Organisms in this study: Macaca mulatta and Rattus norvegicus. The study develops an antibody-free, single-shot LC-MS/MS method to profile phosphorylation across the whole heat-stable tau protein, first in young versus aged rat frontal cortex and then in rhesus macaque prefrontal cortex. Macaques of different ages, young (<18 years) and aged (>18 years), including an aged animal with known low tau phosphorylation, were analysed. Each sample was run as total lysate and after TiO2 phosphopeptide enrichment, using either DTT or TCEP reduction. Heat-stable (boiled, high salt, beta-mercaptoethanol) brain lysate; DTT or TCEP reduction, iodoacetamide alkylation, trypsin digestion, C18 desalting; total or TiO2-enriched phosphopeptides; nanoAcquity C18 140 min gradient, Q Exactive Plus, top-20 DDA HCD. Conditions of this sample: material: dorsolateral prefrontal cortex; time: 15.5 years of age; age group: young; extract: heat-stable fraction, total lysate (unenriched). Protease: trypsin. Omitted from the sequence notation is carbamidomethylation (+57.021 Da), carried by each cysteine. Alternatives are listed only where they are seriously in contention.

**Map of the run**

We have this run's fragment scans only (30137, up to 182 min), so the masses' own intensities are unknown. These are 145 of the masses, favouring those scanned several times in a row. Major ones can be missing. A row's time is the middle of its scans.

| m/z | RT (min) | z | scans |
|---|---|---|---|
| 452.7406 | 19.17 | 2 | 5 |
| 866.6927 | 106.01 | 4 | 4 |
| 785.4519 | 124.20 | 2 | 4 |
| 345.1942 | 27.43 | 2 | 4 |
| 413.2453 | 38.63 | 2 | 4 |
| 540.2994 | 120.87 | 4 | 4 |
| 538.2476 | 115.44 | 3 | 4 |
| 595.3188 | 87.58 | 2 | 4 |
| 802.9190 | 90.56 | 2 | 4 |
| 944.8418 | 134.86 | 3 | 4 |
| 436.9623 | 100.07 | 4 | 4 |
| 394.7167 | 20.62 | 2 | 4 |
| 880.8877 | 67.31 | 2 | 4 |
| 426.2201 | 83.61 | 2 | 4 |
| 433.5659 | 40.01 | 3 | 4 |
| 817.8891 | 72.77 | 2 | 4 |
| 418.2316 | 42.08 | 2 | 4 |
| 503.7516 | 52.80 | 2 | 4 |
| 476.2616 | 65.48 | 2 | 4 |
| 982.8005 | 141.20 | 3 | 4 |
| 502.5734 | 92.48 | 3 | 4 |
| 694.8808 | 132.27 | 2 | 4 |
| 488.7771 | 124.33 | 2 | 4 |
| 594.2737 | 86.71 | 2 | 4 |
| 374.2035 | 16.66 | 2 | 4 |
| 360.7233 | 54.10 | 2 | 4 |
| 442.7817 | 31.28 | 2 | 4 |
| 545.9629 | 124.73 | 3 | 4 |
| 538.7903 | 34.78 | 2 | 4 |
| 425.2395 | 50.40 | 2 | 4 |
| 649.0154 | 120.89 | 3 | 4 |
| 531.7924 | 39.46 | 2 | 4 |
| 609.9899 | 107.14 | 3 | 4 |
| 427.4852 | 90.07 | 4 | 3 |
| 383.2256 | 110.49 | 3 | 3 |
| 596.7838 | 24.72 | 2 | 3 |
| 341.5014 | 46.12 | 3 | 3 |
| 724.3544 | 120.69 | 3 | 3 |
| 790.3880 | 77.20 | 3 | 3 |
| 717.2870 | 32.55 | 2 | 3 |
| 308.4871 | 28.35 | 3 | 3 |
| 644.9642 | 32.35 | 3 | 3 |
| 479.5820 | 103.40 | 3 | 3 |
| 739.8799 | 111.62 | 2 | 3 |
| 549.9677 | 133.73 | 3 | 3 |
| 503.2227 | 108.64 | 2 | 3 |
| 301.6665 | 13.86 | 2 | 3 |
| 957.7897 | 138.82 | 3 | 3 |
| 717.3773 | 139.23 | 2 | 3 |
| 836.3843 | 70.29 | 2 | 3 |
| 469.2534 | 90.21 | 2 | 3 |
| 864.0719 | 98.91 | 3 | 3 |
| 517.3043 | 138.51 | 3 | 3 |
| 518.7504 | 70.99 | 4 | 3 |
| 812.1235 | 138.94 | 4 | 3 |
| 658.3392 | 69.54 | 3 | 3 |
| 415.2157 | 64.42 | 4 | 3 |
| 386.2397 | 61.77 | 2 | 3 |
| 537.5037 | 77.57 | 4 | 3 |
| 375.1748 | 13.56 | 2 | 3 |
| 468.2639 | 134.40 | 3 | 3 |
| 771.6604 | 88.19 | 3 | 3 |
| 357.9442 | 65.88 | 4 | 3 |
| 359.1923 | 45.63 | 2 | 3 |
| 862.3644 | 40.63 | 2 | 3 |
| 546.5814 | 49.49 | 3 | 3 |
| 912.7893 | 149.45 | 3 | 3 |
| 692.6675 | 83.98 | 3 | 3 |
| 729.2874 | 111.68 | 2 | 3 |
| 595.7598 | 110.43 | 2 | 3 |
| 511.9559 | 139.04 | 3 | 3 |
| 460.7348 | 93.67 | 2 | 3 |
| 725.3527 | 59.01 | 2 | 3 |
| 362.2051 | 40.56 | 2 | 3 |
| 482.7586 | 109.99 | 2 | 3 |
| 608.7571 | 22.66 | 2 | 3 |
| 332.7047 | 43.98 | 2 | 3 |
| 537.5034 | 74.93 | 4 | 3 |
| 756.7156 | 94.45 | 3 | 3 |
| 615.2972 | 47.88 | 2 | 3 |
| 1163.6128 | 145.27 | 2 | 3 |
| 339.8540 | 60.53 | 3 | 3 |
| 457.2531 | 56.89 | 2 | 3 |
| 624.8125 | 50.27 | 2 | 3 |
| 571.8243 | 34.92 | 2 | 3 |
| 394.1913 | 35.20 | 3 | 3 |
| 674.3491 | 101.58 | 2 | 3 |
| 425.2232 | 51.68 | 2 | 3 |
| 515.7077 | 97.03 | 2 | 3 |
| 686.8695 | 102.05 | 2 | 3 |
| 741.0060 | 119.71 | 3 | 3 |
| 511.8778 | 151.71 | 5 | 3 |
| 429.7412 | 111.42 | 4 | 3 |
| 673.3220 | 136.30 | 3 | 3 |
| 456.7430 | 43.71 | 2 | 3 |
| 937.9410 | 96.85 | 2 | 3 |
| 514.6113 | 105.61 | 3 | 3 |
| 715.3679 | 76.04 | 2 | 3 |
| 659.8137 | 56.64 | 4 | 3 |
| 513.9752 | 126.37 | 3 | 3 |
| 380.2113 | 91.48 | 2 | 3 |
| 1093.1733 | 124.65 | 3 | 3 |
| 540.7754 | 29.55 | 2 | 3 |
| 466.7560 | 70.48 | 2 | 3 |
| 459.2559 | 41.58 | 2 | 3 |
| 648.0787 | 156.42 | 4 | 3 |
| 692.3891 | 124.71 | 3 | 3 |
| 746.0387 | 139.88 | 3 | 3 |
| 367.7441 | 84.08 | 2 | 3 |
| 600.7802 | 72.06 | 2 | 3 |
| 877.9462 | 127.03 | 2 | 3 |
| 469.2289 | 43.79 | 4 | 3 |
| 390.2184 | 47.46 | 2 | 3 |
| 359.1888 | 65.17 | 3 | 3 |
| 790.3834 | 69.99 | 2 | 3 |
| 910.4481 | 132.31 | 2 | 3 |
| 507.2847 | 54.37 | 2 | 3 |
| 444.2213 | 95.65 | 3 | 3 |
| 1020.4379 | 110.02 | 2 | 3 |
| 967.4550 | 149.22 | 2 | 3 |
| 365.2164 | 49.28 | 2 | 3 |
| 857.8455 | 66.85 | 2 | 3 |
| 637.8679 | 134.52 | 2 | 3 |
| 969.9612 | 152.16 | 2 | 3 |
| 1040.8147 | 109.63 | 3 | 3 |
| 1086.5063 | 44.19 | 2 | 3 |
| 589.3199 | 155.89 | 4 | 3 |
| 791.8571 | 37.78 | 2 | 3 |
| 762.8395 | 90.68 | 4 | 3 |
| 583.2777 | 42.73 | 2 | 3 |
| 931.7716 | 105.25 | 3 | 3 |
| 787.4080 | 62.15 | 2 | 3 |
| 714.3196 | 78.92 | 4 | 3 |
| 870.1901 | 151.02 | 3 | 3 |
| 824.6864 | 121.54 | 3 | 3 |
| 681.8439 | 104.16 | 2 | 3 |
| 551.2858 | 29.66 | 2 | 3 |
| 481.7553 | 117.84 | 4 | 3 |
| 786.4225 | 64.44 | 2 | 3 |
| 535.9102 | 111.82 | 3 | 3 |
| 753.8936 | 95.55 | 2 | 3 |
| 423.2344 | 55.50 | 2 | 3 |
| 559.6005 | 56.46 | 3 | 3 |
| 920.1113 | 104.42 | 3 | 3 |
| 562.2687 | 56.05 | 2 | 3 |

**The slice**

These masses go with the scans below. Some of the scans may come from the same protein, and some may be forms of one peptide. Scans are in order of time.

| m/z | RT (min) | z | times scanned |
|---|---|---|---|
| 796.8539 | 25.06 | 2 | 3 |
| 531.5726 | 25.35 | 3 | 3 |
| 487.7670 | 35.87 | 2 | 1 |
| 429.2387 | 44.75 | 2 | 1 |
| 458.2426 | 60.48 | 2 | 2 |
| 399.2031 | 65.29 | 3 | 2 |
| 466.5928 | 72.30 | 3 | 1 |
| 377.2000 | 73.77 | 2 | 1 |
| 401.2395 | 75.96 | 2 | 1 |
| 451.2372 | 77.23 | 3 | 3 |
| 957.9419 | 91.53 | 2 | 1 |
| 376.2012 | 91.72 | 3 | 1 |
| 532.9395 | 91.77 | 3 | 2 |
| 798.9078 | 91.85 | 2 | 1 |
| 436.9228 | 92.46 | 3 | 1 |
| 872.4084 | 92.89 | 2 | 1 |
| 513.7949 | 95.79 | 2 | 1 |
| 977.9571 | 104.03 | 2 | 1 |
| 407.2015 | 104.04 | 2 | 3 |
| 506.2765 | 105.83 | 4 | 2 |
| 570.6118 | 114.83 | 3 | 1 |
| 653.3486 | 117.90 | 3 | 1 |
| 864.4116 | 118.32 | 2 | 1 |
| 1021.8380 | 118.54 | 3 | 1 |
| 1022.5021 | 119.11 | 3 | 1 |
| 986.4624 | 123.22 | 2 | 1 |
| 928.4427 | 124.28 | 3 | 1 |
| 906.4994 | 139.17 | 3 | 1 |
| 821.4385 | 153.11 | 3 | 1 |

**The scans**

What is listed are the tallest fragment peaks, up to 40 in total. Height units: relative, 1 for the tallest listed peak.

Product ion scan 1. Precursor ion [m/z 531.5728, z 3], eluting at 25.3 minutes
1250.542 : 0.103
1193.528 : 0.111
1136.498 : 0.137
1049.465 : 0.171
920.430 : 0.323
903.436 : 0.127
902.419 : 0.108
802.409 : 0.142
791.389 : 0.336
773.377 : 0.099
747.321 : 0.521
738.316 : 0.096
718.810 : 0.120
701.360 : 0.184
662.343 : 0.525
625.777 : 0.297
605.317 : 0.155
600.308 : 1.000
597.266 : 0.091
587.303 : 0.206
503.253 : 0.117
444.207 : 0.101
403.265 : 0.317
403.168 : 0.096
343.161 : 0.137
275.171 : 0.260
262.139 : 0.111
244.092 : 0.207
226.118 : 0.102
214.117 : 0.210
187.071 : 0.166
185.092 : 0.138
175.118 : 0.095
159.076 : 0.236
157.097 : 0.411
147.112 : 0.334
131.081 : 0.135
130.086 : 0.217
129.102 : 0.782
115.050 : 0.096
Ions assigned:
y(1): 147.112
y(3): 275.171
y(4): 403.265
y(6): 605.317
y(7): 662.343
y(8): 791.389
y(9): 920.430
y(10): 1049.465
y(11): 1136.498
y(12): 1193.528
y(12)²⁺: 597.266
y(13): 1250.542
y(13)²⁺: 625.777
y(15)²⁺: 718.810
y(16)²⁺: 747.321
b(2): 157.097
b(3): 214.117
b(4): 343.161
y(1)-NH3: 130.086
y(8)-H2O: 773.377
y(9)-H2O: 902.419
y(16)-H2O²⁺: 738.316
a(2): 129.102
GG internal: 115.050
GE-CO internal: 159.076
GE internal: 187.071
GGE internal: 244.092
Candidates:
* VGGEGGSEEEGSDKGAK (0.99)
Protein: Neurofilament medium polypeptide (NEFM, F6XT64)

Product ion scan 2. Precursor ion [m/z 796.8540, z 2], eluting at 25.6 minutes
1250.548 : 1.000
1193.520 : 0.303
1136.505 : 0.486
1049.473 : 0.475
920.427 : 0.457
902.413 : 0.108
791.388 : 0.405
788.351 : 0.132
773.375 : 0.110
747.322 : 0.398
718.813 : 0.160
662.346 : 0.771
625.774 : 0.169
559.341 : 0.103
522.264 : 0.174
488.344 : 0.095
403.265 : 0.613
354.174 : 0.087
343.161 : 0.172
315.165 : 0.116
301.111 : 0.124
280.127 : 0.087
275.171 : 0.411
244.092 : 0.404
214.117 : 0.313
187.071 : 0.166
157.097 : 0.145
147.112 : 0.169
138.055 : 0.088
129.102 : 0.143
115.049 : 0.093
Same neutral mass as scan 1, at another charge and at about the same time. Recurring here: that scan's y(9), y(10), y(11), y(12), y(13), y(13)²⁺, y(15)²⁺ and y(16)²⁺.
Ions assigned:
y(1): 147.112
y(3): 275.171
y(4): 403.265
y(7): 662.346
y(8): 791.388
y(9): 920.427
y(10): 1049.473
y(11): 1136.505
y(12): 1193.520
y(13): 1250.548
y(13)²⁺: 625.774
y(15)²⁺: 718.813
y(16)²⁺: 747.322
b(2): 157.097
b(3): 214.117
b(4): 343.161
y(8)-H2O: 773.375
y(9)-H2O: 902.413
a(2): 129.102
a(4): 315.165
GG internal: 115.049
GE internal: 187.071
GGE internal: 244.092
GGEG internal: 301.111
Candidates:
* VGGEGGSEEEGSDKGAK (0.99)
Protein: Neurofilament medium polypeptide (NEFM, F6XT64)

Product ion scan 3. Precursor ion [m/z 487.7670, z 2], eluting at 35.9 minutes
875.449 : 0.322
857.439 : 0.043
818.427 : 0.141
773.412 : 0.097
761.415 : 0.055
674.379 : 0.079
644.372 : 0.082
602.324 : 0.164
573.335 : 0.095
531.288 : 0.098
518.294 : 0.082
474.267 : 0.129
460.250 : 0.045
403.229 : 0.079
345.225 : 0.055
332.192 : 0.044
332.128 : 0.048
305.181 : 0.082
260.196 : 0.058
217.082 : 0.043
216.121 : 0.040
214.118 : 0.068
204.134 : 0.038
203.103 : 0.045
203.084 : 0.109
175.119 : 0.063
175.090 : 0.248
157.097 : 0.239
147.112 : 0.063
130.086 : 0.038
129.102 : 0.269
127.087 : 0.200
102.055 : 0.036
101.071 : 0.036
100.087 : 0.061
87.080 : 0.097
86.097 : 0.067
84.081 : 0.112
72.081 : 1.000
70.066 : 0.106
Ions assigned:
y(1): 147.112
y(3): 305.181
y(5): 518.294
y(7): 674.379
y(8): 761.415
y(9): 818.427
y(10): 875.449
b(2): 157.097
b(3): 214.118
y(1)-NH3: 130.086
y(10)-H2O: 857.439
a(2): 129.102
imm(V): 72.081
imm(K-NH3): 84.081
Candidates:
* VGGSGVNVSAK (0.99)
Protein: AHNAK nucleoprotein (AHNAK, F6S2X3)
Apparently also in the isolation window: VGSEAADVAR, 2+, precursor 487.75. Ions: y(1) 175.119, y(3) 345.225, y(4) 460.250, y(5) 531.288, y(6) 602.324

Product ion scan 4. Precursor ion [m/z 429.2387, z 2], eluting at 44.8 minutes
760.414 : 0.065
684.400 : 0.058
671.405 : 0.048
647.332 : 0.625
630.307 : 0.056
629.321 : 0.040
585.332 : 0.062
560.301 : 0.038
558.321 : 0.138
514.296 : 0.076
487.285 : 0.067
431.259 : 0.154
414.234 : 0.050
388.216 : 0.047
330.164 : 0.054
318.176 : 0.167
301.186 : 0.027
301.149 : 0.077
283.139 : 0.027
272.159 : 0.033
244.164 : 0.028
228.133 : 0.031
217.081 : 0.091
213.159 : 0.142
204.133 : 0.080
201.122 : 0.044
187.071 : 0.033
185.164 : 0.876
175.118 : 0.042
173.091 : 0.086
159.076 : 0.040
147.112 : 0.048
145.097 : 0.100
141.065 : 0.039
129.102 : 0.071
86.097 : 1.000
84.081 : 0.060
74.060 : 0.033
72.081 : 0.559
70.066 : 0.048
Ions assigned:
y(1): 147.112
y(2): 244.164
y(3): 301.186
y(4): 388.216
y(5): 487.285
y(6): 558.321
y(7): 671.405
b(2): 187.071
y(1)-H2O: 129.102
a(2): 159.076
a(3): 272.159
imm(P): 70.066
imm(V): 72.081
imm(K-NH3): 84.081
imm(L/I): 86.097
Candidates:
* ADIAVSGPK (0.99)
Protein: AHNAK nucleoprotein (AHNAK, F6S2X3)

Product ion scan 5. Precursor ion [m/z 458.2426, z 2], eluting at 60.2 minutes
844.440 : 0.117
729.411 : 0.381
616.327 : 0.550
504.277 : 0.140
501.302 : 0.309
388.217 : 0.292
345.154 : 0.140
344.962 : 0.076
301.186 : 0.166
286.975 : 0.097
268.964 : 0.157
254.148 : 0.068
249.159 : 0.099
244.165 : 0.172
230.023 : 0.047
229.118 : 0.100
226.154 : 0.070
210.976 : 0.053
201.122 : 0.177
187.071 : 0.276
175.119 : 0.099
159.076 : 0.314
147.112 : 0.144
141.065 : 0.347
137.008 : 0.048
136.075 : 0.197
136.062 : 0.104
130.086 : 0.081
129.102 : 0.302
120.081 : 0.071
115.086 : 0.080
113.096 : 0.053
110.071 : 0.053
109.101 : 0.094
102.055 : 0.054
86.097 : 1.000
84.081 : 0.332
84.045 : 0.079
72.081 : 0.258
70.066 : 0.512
Ions assigned:
y(1): 147.112
y(2): 244.165
y(3): 301.186
y(4): 388.217
y(5): 501.302
y(6): 616.327
y(7): 729.411
y(8): 844.440
b(2): 187.071
y(1)-H2O: 129.102
y(1)-NH3: 130.086
y(2)-H2O: 226.154
a(2): 159.076
IS internal: 201.122
DL internal: 229.118
imm(P): 70.066
imm(K-NH3): 84.081
imm(L/I): 86.097
Candidates:
* ADLDISGPK (0.98)
Protein: AHNAK nucleoprotein (AHNAK, F6S2X3)

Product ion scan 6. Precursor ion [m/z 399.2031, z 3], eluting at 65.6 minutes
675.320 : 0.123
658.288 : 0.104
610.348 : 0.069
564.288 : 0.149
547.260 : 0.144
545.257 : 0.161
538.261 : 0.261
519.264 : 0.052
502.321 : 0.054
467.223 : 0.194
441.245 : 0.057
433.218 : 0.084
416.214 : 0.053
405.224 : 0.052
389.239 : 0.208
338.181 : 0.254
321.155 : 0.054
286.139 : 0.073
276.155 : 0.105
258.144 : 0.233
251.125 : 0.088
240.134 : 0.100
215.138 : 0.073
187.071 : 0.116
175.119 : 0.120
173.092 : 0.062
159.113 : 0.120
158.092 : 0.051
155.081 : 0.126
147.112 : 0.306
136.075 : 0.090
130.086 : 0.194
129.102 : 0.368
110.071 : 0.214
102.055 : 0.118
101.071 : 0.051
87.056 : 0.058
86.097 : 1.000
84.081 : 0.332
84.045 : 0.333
Ions assigned:
y(1): 175.119
y(2): 338.181
y(3): 467.223
y(4): 538.261
y(8)²⁺: 519.264
b(4): 416.214
b(5): 545.257
y(1)-NH3: 158.092
y(2)-NH3: 321.155
imm(E-H2O): 84.045
imm(K-NH3): 84.081
imm(L/I): 86.097
imm(E): 102.055
imm(Y): 136.075
Candidates:
* SAKEEIAEYR (0.99)
Protein: Neurofilament medium polypeptide (NEFM, F6XT64)

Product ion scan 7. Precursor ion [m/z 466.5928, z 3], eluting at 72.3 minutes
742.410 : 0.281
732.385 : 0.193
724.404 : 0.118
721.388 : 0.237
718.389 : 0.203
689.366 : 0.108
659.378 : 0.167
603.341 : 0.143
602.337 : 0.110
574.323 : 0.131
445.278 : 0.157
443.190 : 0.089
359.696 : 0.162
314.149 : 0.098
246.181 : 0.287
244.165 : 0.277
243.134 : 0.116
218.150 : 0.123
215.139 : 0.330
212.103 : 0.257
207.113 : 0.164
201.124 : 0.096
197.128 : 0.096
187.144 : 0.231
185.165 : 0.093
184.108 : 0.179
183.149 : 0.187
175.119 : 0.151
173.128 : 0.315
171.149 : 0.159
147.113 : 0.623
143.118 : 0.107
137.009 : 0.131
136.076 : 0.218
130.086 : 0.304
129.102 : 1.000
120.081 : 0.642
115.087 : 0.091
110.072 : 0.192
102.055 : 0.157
Ions assigned:
y(1): 147.113
y(2): 246.181
y(7): 742.410
b(2): 243.134
y(1)-H2O: 129.102
y(1)-NH3: 130.086
y(7)-H2O: 724.404
a(2): 215.139
imm(E): 102.055
Candidates:
* LEGDLKGPQVDVK (0.90)
Protein: AHNAK nucleoprotein (AHNAK, F6S2X3)

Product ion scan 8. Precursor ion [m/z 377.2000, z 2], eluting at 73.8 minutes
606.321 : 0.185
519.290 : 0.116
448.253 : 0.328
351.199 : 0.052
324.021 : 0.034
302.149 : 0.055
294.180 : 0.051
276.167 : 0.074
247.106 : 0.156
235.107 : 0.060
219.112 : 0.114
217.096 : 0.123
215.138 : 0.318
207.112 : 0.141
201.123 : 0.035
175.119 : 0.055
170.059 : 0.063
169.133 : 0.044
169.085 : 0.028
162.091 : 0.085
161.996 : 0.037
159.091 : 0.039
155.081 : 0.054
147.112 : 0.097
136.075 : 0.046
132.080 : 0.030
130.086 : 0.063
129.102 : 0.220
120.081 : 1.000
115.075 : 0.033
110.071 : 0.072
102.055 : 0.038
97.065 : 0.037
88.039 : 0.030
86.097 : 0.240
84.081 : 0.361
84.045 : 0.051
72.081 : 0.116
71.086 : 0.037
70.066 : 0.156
Ions assigned:
y(1): 147.112
y(2): 294.180
y(3): 351.199
y(4): 448.253
y(5): 519.290
y(6): 606.321
b(2): 235.107
y(1)-H2O: 129.102
y(1)-NH3: 130.086
y(2)-H2O: 276.167
b(2)-H2O: 217.096
a(2): 207.112
PG internal: 155.081
PGF internal: 302.149
imm(P): 70.066
imm(K-NH3): 84.081
imm(F): 120.081
Candidates:
* FSAPGFK (0.99)
Protein: AHNAK nucleoprotein (AHNAK, F6S2X3)

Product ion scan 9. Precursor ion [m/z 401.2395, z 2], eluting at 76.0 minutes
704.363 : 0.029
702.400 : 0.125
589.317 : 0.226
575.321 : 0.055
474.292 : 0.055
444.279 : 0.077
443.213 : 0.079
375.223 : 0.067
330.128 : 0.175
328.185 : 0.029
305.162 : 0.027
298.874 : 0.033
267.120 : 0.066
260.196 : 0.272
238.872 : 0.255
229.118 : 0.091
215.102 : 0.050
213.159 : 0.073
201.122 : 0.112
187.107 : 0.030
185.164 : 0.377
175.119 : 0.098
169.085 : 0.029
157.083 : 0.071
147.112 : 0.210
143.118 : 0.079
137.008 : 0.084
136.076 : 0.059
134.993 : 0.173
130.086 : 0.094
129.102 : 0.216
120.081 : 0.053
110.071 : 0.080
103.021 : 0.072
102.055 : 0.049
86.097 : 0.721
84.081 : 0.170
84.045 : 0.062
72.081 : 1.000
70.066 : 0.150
Ions assigned:
y(1): 147.112
y(2): 260.196
y(3): 375.223
y(4): 474.292
y(5): 589.317
y(6): 702.400
b(2): 213.159
b(3): 328.185
y(1)-H2O: 129.102
y(1)-NH3: 130.086
a(2): 185.164
DV-CO internal: 187.107
LD-CO internal: 201.122
DV internal: 215.102
LD internal: 229.118
DVD internal: 330.128
LDVD internal: 443.213
imm(V): 72.081
imm(K-NH3): 84.081
imm(L/I): 86.097
Candidates:
* VLDVDIK (0.99)
Protein: AHNAK nucleoprotein (AHNAK, F6S2X3)

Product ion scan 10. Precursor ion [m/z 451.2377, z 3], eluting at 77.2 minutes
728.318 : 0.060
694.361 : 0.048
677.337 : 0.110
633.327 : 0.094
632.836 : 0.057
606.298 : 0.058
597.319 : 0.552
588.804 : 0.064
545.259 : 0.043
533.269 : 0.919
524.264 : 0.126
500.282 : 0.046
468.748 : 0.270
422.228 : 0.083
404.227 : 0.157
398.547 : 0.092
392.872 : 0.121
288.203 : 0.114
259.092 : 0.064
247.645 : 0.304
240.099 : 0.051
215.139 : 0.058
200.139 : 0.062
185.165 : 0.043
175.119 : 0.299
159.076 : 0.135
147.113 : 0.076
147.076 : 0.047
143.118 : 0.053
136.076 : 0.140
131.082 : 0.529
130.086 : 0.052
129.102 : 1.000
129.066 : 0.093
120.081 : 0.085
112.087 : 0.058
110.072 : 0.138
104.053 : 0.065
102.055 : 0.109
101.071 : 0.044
Relative to scan 6, the neutral mass is about 156.10 Da heavier. Shared peaks include that scan's b(5) and y(1). Shifted by that mass, divided by the ion's charge: that scan's y(4) to 694.361 (y(5) here), y(8)²⁺ to 597.319 (y(9)²⁺ here).
Ions assigned:
y(1): 175.119
y(3)²⁺: 247.645
y(5): 694.361
y(6)²⁺: 404.227
y(7)²⁺: 468.748
y(8)²⁺: 533.269
y(9)²⁺: 597.319
y(9)³⁺: 398.547
y(10)²⁺: 632.836
y(10)³⁺: 422.228
b(2): 159.076
b(5): 545.259
y(4)-NH3: 606.298
y(5)-NH3: 677.337
y(8)-H2O²⁺: 524.264
y(9)-NH3²⁺: 588.804
a(2): 131.082
AK internal: 200.139
EE internal: 259.092
imm(E): 102.055
imm(R-NH3): 112.087
imm(Y): 136.076
Candidates:
* SAKEEIAEYRR (0.99)
Protein: Neurofilament medium polypeptide (NEFM, F6XT64)

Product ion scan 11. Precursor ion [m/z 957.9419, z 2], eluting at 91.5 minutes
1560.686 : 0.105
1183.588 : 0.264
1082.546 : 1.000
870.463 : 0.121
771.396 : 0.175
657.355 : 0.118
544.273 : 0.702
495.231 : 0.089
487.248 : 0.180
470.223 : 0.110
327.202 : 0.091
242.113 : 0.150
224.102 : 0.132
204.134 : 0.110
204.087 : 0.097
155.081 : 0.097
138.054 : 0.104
Ions assigned:
y(2): 204.134
y(5): 487.248
y(6): 544.273
y(7): 657.355
y(8): 771.396
y(9): 870.463
y(11): 1082.546
y(12): 1183.588
y(15): 1560.686
b(2): 155.081
b(3): 242.113
b(5): 470.223
b(3)-H2O: 224.102
VNI internal: 327.202
Candidates:
* GPSLDM[Oxidation]DTPDVNIGGPEGK (0.99)
Protein: AHNAK nucleoprotein (AHNAK, F6S2X3)

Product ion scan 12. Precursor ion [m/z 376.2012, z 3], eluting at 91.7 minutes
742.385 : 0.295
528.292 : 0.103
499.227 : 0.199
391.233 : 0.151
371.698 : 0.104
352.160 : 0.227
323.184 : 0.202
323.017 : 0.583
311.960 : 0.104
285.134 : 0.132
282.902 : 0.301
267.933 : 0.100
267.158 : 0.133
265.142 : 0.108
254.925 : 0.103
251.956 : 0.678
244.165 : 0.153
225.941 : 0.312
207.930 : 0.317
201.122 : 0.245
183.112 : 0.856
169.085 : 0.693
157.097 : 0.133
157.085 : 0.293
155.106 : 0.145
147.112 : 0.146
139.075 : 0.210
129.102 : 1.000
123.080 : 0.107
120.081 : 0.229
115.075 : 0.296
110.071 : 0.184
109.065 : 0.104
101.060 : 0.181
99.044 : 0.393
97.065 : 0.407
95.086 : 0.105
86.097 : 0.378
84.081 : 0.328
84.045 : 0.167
Ions assigned:
y(1): 147.112
y(2): 244.165
y(3): 391.233
y(4): 528.292
y(6): 742.385
y(6)²⁺: 371.698
y(1)-H2O: 129.102
a(2): 201.122
imm(E-H2O): 84.045
imm(K-NH3): 84.081
imm(H): 110.071
imm(F): 120.081
Candidates:
* EVGVDVHFPK (0.90)
Protein: AHNAK nucleoprotein (AHNAK, F6S2X3)

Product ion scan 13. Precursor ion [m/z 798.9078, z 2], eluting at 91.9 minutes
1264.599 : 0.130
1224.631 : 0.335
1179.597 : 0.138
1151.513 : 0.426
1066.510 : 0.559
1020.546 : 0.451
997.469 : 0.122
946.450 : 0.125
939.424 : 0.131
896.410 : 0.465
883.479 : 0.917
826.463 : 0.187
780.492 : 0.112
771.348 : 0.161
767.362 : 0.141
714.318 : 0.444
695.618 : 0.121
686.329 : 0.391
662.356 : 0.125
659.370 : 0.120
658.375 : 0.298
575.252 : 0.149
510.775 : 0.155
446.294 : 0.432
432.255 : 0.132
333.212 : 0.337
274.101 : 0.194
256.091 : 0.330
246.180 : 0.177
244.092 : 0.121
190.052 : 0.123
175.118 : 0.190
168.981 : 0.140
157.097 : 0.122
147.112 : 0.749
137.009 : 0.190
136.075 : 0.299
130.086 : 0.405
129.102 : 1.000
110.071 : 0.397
Ions assigned:
y(1): 147.112
y(2): 246.180
y(3): 333.212
y(4): 446.294
y(6): 658.375
y(8): 826.463
y(9): 883.479
y(10): 1020.546
y(10)²⁺: 510.775
y(12): 1224.631
y(13)²⁺: 662.356
b(3): 274.101
b(7): 714.318
b(8): 771.348
b(10): 939.424
b(12): 1151.513
b(13): 1264.599
y(1)-H2O: 129.102
y(1)-NH3: 130.086
b(3)-H2O: 256.091
VG internal: 157.097
imm(H): 110.071
Candidates:
* GSEVGFHGPAPDISVK (0.99)
Protein: AHNAK nucleoprotein (AHNAK, F6S2X3)

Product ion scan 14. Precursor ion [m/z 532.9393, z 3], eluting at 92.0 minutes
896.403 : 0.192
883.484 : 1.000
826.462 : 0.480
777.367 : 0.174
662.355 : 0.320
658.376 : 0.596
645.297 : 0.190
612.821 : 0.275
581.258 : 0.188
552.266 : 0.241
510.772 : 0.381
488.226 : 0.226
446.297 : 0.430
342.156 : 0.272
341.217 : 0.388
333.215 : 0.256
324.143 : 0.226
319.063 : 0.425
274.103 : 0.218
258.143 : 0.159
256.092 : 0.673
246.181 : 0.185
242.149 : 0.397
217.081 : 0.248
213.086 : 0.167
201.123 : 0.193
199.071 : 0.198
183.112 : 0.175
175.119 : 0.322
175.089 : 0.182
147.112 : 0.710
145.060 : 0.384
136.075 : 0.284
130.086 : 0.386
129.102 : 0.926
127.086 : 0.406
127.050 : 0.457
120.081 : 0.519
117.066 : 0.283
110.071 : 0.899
The same neutral mass as scan 13, in a different charge state and at about the same time. Shared peaks include scan 13's y(2), y(3), y(4), y(6), y(8), y(9), y(10)²⁺ and y(13)²⁺.
Ions assigned:
y(1): 147.112
y(2): 246.181
y(3): 333.215
y(4): 446.297
y(6): 658.376
y(8): 826.462
y(9): 883.484
y(10)²⁺: 510.772
y(12)²⁺: 612.821
y(13)²⁺: 662.355
b(2): 145.060
b(3): 274.103
y(1)-H2O: 129.102
y(1)-NH3: 130.086
b(2)-H2O: 127.050
b(3)-H2O: 256.092
a(2): 117.066
IS-H2O internal: 183.112
SE-H2O internal: 199.071
IS internal: 201.123
PD internal: 213.086
SE internal: 217.081
GFH internal: 342.156
imm(H): 110.071
imm(F): 120.081
Candidates:
* GSEVGFHGPAPDISVK (0.99)
Protein: AHNAK nucleoprotein (AHNAK, F6S2X3)

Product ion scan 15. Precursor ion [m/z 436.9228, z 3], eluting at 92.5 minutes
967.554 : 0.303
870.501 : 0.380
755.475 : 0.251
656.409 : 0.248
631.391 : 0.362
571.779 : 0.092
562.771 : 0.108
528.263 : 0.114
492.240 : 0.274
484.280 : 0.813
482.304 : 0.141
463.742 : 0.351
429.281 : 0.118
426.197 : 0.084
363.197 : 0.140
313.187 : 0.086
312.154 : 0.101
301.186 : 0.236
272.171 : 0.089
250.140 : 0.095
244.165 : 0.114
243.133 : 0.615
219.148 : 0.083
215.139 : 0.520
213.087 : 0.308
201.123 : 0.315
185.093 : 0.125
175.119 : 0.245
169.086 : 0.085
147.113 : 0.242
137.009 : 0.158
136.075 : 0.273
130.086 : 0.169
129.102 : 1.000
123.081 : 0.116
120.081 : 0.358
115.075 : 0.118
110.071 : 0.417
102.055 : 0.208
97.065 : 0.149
Ions assigned:
y(1): 147.113
y(2): 244.165
y(3): 301.186
y(4): 429.281
y(6): 656.409
y(7): 755.475
y(8): 870.501
y(9): 967.554
y(9)²⁺: 484.280
b(2): 243.133
y(1)-H2O: 129.102
y(1)-NH3: 130.086
a(2): 215.139
PD-CO internal: 185.093
PD internal: 213.087
VPD internal: 312.154
PDVN internal: 426.197
imm(E): 102.055
Candidates:
* IEVPDVNIKGPK (0.99)
Protein: AHNAK nucleoprotein (AHNAK, F6S2X3)

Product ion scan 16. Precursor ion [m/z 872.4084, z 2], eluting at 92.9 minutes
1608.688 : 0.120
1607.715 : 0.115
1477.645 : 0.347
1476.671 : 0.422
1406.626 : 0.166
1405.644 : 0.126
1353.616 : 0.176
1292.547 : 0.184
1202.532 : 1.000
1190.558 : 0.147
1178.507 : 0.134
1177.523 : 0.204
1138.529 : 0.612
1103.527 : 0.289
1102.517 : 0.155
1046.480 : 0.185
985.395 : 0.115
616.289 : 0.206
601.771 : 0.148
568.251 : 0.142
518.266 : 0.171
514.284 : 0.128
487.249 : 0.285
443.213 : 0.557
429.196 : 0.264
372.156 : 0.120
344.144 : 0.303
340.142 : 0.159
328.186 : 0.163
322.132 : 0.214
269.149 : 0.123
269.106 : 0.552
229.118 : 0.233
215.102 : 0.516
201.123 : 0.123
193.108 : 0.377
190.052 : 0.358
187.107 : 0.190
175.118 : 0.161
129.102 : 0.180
Ions assigned:
y(5): 487.249
y(6): 616.289
y(11): 1202.532
y(11)²⁺: 601.771
b(2): 215.102
b(3): 328.186
b(4): 443.213
y(1)-H2O: 129.102
y(2)-NH3: 201.123
y(11)-CH4SO: 1138.529
a(2): 187.107
DID internal: 344.144
Candidates:
* VDIDVPDM[Oxidation]NIEGPDAK (0.90)
Protein: AHNAK nucleoprotein (AHNAK, F6S2X3)
Apparently also in the isolation window: HMALDMGNEIDTQNR, 2+, precursor 872.89. Ions: y(1) 175.118, b(2) 269.106, b(3) 340.142, y(4) 518.266, b(5) 568.251, y(9) 1046.480, y(10) 1177.523, y(11) 1292.547, y(13) 1476.671, y(14) 1607.715

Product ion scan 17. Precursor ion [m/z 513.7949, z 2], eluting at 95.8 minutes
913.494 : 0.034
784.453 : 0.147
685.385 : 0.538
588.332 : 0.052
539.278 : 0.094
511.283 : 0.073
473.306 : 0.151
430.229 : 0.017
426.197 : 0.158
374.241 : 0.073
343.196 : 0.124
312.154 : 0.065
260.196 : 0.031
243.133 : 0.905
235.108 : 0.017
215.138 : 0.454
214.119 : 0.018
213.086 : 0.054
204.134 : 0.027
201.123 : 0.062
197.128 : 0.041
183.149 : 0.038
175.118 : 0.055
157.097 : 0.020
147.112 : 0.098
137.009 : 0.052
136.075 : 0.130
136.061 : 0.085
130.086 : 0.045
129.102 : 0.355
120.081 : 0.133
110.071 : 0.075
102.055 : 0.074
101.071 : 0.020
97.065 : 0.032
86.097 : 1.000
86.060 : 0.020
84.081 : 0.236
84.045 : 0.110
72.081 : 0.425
Compared with scan 15, the neutral mass is about 282.17 Da lighter. The peaks in common include scan 15's b(2) and y(1). Shifted by that mass, divided by the ion's charge: that scan's y(6) to 374.241 (y(3) here), y(7) to 473.306 (y(4) here), y(8) to 588.332 (y(5) here), y(9) to 685.385 (y(6) here), y(9)²⁺ to 343.196 (y(6)²⁺ here).
Ions assigned:
y(1): 147.112
y(2): 260.196
y(3): 374.241
y(4): 473.306
y(5): 588.332
y(6): 685.385
y(6)²⁺: 343.196
y(7): 784.453
y(8): 913.494
b(2): 243.133
y(1)-H2O: 129.102
y(1)-NH3: 130.086
a(2): 215.138
VP internal: 197.128
PD internal: 213.086
VN internal: 214.119
VPD internal: 312.154
PDVN internal: 426.197
PDVNI internal: 539.278
imm(V): 72.081
imm(E-H2O): 84.045
imm(K-NH3): 84.081
imm(L/I): 86.097
imm(E): 102.055
Candidates:
* IEVPDVNIK (0.99)
Protein: AHNAK nucleoprotein (AHNAK, F6S2X3)

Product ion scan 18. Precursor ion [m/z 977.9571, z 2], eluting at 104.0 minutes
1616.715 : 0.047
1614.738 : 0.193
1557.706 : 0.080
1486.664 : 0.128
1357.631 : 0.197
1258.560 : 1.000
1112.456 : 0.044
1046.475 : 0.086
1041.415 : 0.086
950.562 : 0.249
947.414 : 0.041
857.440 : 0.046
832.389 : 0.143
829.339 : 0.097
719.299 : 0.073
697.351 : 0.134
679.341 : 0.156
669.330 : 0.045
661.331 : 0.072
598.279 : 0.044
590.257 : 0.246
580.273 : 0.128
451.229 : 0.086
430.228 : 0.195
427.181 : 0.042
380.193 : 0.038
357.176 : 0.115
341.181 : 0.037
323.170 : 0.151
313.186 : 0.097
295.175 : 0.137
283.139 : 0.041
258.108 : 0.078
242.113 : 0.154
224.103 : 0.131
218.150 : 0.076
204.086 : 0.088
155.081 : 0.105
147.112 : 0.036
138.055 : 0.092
Ions assigned:
y(1): 147.112
y(2): 218.150
y(4): 430.228
y(5): 590.257
y(6): 719.299
y(7): 832.389
y(8): 947.414
y(9): 1046.475
y(11): 1258.560
y(12): 1357.631
y(13): 1486.664
y(14): 1557.706
y(15): 1614.738
b(2): 155.081
b(3): 242.113
b(4): 341.181
b(7): 598.279
b(8): 697.351
b(3)-H2O: 224.103
b(4)-H2O: 323.170
b(5)-H2O: 380.193
b(6)-H2O: 451.229
b(7)-H2O: 580.273
b(8)-H2O: 679.341
a(4): 313.186
GAE internal: 258.108
VGAE internal: 357.176
PDVD internal: 427.181
Candidates:
* GPSVGAEVPDVDLECPDAK (0.99)
Protein: AHNAK nucleoprotein (AHNAK, F6S2X3)

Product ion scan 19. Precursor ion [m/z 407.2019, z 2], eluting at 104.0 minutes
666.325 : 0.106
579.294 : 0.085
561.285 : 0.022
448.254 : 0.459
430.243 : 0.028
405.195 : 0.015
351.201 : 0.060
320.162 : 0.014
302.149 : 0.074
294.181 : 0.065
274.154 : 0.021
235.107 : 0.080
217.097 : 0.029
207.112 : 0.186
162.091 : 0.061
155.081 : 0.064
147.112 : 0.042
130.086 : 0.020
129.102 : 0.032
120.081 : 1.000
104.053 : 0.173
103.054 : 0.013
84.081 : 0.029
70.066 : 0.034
Ions assigned:
y(1): 147.112
y(2): 294.181
y(3): 351.201
y(4): 448.254
y(5): 579.294
y(6): 666.325
b(2): 235.107
y(1)-H2O: 129.102
y(1)-NH3: 130.086
y(4)-H2O: 430.243
b(2)-H2O: 217.097
a(2): 207.112
PG internal: 155.081
PGF internal: 302.149
imm(P): 70.066
imm(K-NH3): 84.081
imm(M): 104.053
imm(F): 120.081
Candidates:
* FSMPGFK (0.99)
Protein: AHNAK nucleoprotein (AHNAK, F6S2X3)

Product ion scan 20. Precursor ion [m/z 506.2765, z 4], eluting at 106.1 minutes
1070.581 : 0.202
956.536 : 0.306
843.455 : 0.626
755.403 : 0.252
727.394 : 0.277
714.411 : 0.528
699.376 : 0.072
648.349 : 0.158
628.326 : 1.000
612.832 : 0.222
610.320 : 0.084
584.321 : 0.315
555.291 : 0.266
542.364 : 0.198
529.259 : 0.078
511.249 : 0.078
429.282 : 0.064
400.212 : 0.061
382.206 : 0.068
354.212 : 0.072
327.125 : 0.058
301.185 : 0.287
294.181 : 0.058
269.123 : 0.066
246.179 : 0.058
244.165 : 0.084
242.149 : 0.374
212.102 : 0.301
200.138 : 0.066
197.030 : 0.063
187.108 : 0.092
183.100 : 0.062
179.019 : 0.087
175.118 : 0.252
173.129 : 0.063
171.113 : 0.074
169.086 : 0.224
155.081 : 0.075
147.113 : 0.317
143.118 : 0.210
Ions assigned:
y(1): 147.113
y(2): 244.165
y(3): 301.185
y(4): 429.282
y(5): 542.364
y(7): 714.411
y(8): 843.455
y(9): 956.536
y(10): 1070.581
y(11)²⁺: 584.321
y(12)²⁺: 612.832
y(13)²⁺: 648.349
y(15)²⁺: 755.403
b(4): 400.212
b(6): 628.326
b(7): 727.394
b(4)-H2O: 382.206
b(6)-H2O: 610.320
VA-CO internal: 143.118
GP internal: 155.081
VA internal: 171.113
PN internal: 212.102
GPN internal: 269.123
PNLEG internal: 511.249
Candidates:
* VKGDLDVAGPNLEGDLKGPK (0.99)
Protein: AHNAK nucleoprotein (AHNAK, F6S2X3)

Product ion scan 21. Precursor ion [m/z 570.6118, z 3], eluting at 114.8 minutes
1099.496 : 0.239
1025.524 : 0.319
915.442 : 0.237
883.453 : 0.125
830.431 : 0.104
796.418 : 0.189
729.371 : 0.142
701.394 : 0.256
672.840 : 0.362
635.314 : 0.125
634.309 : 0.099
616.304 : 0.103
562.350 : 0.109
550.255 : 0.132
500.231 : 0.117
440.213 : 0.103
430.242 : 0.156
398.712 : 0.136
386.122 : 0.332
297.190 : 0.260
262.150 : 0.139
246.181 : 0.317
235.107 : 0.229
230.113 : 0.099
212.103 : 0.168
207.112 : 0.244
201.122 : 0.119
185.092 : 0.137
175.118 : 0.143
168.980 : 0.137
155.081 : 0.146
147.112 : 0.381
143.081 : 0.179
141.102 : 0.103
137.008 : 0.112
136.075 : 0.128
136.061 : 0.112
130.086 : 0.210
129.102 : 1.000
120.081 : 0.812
Ions assigned:
y(1): 147.112
y(2): 246.181
y(7): 729.371
y(9): 915.442
y(13)²⁺: 672.840
b(2): 235.107
y(1)-H2O: 129.102
y(1)-NH3: 130.086
y(10)-H2O: 1025.524
a(2): 207.112
PGFK internal: 430.242
PGFKGE internal: 616.304
imm(F): 120.081
Candidates:
* FSMPGFKGEGPDVDVK (0.90)
Protein: AHNAK nucleoprotein (AHNAK, F6S2X3)

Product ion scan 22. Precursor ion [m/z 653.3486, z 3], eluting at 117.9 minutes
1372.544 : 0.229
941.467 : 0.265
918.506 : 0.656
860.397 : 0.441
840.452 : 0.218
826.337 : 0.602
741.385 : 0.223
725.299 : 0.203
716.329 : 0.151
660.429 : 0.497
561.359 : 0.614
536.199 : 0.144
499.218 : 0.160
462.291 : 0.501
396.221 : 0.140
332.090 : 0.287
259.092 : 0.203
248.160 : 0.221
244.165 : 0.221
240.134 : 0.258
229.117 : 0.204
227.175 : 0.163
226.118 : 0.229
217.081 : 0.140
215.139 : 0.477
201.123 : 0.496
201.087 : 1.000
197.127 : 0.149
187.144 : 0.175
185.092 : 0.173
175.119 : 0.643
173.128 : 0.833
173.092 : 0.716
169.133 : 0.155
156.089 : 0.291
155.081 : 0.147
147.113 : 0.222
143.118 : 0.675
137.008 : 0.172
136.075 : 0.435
Ions assigned:
y(1): 147.113
y(2): 248.160
y(4): 462.291
y(5): 561.359
y(6): 660.429
y(8): 918.506
b(2): 201.087
b(7): 741.385
b(9): 941.467
a(2): 173.092
Candidates:
* AESPVKEEAVEEVVTITK (0.99)
Protein: Neurofilament medium polypeptide (NEFM, F6XT64)

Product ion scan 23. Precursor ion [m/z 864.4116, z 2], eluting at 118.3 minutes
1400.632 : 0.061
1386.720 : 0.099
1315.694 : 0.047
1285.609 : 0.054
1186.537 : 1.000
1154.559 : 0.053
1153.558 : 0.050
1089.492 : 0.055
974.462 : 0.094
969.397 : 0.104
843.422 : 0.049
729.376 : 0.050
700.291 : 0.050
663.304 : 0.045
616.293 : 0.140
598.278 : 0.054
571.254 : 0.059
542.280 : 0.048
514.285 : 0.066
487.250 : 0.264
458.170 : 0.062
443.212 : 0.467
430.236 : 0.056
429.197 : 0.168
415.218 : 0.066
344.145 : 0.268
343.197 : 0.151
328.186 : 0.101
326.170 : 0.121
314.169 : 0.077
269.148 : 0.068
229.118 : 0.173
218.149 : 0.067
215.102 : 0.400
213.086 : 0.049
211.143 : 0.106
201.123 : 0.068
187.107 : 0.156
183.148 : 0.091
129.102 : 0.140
Against scan 16, this peptide measures about 15.99 Da lighter. The peaks in common include that scan's b(2), b(3), b(4), y(5) and y(6). Shifted by that mass: that scan's y(11) to 1186.537.
Ions assigned:
y(2): 218.149
y(5): 487.250
y(6): 616.293
y(7): 729.376
y(8): 843.422
y(9): 974.462
y(10): 1089.492
y(11): 1186.537
y(12): 1285.609
y(13): 1400.632
b(2): 215.102
b(3): 328.186
b(4): 443.212
b(5): 542.280
y(1)-H2O: 129.102
y(2)-NH3: 201.123
y(6)-H2O: 598.278
a(2): 187.107
a(4): 415.218
a(5): 514.285
PD internal: 213.086
DI internal: 229.118
DID internal: 344.145
PDMN internal: 458.170
PDMNI internal: 571.254
PDMNIE internal: 700.291
Candidates:
* VDIDVPDMNIEGPDAK (0.99)
Protein: AHNAK nucleoprotein (AHNAK, F6S2X3)

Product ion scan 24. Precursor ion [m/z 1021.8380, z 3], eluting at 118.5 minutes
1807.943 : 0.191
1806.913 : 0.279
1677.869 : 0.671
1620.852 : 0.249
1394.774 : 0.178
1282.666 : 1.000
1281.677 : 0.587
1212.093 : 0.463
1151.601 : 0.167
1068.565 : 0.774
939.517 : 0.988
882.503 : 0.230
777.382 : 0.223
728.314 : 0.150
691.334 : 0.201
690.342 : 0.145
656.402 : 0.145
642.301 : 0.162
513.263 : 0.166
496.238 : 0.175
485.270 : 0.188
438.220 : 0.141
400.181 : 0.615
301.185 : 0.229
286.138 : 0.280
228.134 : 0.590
Ions assigned:
y(3): 301.185
y(7): 656.402
y(9): 882.503
y(10): 939.517
y(11): 1068.565
y(13): 1281.677
y(14): 1394.774
y(16): 1620.852
y(17): 1677.869
y(18): 1806.913
b(3): 286.138
b(4): 400.181
b(5): 513.263
b(6): 642.301
b(5)-NH3: 496.238
a(5): 485.270
IN internal: 228.134
Candidates:
* GDINIEGPSM[Oxidation]NIEGPELNVEGPEGGLKGPK (0.90)
Protein: AHNAK nucleoprotein (AHNAK, F6S2X3)

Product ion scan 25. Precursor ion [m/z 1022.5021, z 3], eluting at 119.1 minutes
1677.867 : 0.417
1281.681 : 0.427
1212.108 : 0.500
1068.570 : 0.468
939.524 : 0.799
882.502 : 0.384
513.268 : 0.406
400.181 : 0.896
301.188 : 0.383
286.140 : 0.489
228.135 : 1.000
Ions assigned:
y(3): 301.188
y(9): 882.502
y(10): 939.524
y(11): 1068.570
y(13): 1281.681
y(17): 1677.867
b(3): 286.140
b(4): 400.181
b(5): 513.268
IN internal: 228.135
Candidates:
* GDINIEGPSM[Oxidation]NIEGPELNVEGPEGGLKGPK at M+2 (0.40)
* GDINIEGPSM[Oxidation]N[Deamidated]IEGPELNVEGPEGGLKGPK at M+1 (0.35)
* GDINIEGP[Oxidation]SMNIEGPELNVEGPEGGLKGPK at M+2 (0.10)
Protein: AHNAK nucleoprotein (AHNAK, F6S2X3)

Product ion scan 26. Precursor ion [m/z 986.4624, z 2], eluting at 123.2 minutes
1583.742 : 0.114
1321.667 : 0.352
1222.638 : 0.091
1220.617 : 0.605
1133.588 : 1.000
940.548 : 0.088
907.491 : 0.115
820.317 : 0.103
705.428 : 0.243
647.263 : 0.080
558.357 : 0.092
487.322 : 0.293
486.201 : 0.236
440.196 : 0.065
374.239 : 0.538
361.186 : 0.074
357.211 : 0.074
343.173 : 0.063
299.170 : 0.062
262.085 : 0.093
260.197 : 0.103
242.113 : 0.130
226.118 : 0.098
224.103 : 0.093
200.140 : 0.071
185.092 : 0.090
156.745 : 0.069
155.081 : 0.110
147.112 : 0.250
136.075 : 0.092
Ions assigned:
y(1): 147.112
y(2): 260.197
y(3): 374.239
y(4): 487.322
y(5): 558.357
y(6): 705.428
y(8): 907.491
y(10): 1133.588
y(11): 1220.617
y(12): 1321.667
b(2): 155.081
b(3): 242.113
y(3)-NH3: 357.211
b(3)-H2O: 224.103
b(5)-NH3: 486.201
b(8)-H2O: 820.317
PS internal: 185.092
NM[Oxidation] internal: 262.085
AIN internal: 299.170
PESDFA internal: 647.263
Candidates:
* GPSFNM[Oxidation]TSPESDFAINLK at M+1 (0.99)
Protein: AHNAK nucleoprotein (AHNAK, F6S2X3)

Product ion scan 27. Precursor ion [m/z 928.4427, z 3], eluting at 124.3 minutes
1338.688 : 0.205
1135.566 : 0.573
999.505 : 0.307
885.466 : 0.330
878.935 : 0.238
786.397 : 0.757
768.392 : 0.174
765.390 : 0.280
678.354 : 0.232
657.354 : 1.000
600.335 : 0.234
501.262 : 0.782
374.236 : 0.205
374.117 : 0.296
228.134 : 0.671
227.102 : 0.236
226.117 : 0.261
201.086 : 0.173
Ions assigned:
y(4): 374.236
y(6): 600.335
y(7): 657.354
y(8): 786.397
y(9): 885.466
y(10): 999.505
y(13): 1338.688
y(8)-H2O: 768.392
PE internal: 227.102
IN internal: 228.134
Candidates:
* GDINIEGPSM[Oxidation]N[Deamidated]IEGPELNVEGPEGGLK at M+1 (0.40)
* GDIN[Deamidated]IEGPSM[Oxidation]NIEGPELNVEGPEGGLK at M+1 (0.35)
* GDINIEGPSM[Oxidation]NIEGPELNVEGPEGGLK at M+2 (0.10)
Protein: AHNAK nucleoprotein (AHNAK, F6S2X3)

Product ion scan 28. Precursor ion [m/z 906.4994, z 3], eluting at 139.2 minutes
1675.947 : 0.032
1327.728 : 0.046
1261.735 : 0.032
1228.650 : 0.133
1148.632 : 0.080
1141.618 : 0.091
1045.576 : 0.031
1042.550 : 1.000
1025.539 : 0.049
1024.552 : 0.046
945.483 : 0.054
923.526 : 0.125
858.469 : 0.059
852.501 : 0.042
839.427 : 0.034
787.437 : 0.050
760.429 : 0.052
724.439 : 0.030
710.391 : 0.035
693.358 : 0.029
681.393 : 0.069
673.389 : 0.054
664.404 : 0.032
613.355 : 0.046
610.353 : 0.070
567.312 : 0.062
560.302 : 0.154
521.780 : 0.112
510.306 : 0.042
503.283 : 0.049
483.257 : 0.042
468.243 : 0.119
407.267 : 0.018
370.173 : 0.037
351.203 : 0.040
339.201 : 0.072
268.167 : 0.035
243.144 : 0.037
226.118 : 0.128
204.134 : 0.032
Ions assigned:
y(2): 204.134
y(5): 503.283
y(6): 560.302
y(7): 673.389
y(8): 787.437
y(9): 858.469
y(10): 945.483
y(11): 1042.550
y(11)²⁺: 521.780
y(12): 1141.618
y(13): 1228.650
y(14): 1327.728
b(3): 243.144
b(6): 510.306
b(8): 724.439
b(9): 852.501
b(10): 923.526
b(12): 1148.632
b(13): 1261.735
b(17): 1675.947
y(11)-H2O: 1024.552
y(11)-NH3: 1025.539
y(21)-NH3²⁺: 1045.576
b(3)-NH3: 226.118
PGL internal: 268.167
PQL internal: 339.201
PSAN internal: 370.173
PQLE internal: 468.243
PSANI internal: 483.257
PQLEV internal: 567.312
PGLTIQ internal: 610.353
Candidates:
* GGKPGLTIQAPQLEVSVPSANIGGLEGK (0.99)
Protein: AHNAK nucleoprotein (AHNAK, F6S2X3)

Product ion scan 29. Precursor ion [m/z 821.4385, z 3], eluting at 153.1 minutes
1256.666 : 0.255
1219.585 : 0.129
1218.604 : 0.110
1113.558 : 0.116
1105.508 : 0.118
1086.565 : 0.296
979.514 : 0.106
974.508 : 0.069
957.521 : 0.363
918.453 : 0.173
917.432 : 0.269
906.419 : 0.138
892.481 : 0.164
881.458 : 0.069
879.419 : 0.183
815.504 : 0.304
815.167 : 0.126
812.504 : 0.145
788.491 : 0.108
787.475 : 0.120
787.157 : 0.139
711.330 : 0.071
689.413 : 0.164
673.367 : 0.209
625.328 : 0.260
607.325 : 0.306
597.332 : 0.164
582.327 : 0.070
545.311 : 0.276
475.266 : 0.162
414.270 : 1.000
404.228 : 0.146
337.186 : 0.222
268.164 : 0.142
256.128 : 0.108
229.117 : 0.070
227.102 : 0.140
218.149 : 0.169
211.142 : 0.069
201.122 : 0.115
Ions assigned:
y(4): 414.270
y(5): 545.311
y(6): 673.367
y(6)²⁺: 337.186
y(9): 957.521
y(10): 1086.565
y(12): 1256.666
b(3): 256.128
b(8): 625.328
b(11): 892.481
b(12): 979.514
b(8)-H2O: 607.325
a(8): 597.332
TV internal: 201.122
PGI internal: 268.164
PGISVQ internal: 582.327
Candidates:
* GPTVGGGVPGISVQGLEGNLQMPGIK (0.90)
Protein: AHNAK nucleoprotein (AHNAK, F6S2X3)

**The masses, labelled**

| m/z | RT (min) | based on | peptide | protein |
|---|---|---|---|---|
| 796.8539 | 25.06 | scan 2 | VGGEGGSEEEGSDKGAK | NEFM |
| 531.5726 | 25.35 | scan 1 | VGGEGGSEEEGSDKGAK | NEFM |
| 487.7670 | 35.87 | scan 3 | VGGSGVNVSAK | AHNAK |
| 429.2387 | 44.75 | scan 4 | ADIAVSGPK | AHNAK |
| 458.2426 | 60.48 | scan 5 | ADLDISGPK | AHNAK |
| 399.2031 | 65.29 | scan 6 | SAKEEIAEYR | NEFM |
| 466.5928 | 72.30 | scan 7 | LEGDLKGPQVDVK | AHNAK |
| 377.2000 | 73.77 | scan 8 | FSAPGFK | AHNAK |
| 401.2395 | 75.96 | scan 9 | VLDVDIK | AHNAK |
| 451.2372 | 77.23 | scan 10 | SAKEEIAEYRR | NEFM |
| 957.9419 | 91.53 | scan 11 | GPSLDM[Oxidation]DTPDVNIGGPEGK | AHNAK |
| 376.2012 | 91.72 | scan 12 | EVGVDVHFPK | AHNAK |
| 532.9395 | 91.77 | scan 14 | GSEVGFHGPAPDISVK | AHNAK |
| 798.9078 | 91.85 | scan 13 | GSEVGFHGPAPDISVK | AHNAK |
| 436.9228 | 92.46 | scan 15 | IEVPDVNIKGPK | AHNAK |
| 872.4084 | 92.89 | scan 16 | VDIDVPDM[Oxidation]NIEGPDAK | AHNAK |
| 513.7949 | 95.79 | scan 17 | IEVPDVNIK | AHNAK |
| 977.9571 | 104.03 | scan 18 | GPSVGAEVPDVDLECPDAK | AHNAK |
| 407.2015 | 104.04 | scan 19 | FSMPGFK | AHNAK |
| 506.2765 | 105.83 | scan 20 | VKGDLDVAGPNLEGDLKGPK | AHNAK |
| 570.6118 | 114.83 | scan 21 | FSMPGFKGEGPDVDVK | AHNAK |
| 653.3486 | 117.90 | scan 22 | AESPVKEEAVEEVVTITK | NEFM |
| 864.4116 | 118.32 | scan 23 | VDIDVPDMNIEGPDAK | AHNAK |
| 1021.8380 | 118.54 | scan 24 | GDINIEGPSM[Oxidation]NIEGPELNVEGPEGGLKGPK | AHNAK |
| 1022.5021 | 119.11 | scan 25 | GDINIEGPSM[Oxidation]NIEGPELNVEGPEGGLKGPK at M+2 (modification uncertain) | AHNAK |
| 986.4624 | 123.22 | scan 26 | GPSFNM[Oxidation]TSPESDFAINLK at M+1 | AHNAK |
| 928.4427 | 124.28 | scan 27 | GDINIEGPSM[Oxidation]N[Deamidated]IEGPELNVEGPEGGLK at M+1 (uncertain) | AHNAK |
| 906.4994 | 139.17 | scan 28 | GGKPGLTIQAPQLEVSVPSANIGGLEGK | AHNAK |
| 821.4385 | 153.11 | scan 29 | GPTVGGGVPGISVQGLEGNLQMPGIK | AHNAK |

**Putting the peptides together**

- Scans 1, 2, 6, 10 and 22: 4 peptides of Neurofilament medium polypeptide (NEFM, F6XT64). These scans cover residues 312-322, 737-754 and 780-796 of its 919 residues.
- Scans 3, 4, 5, 7, 8, 9, 11, 12, 13, 14, 15, 16, 17, 18, 19, 20, 21, 23, 24, 25, 26, 27, 28 and 29: 21 peptides of AHNAK nucleoprotein (AHNAK, F6S2X3). These scans cover residues 255-265, 344-371, 760-766, 888-894, 1156-1164, 1357-1363, 1821-1839, 2417-2428, 2581-2596, 3112-3136, 3364-3383, 3436-3465, 4358-4376, 4479-4491, 5408-5433, 5464-5497 and 5612-5621 of its 5825 residues.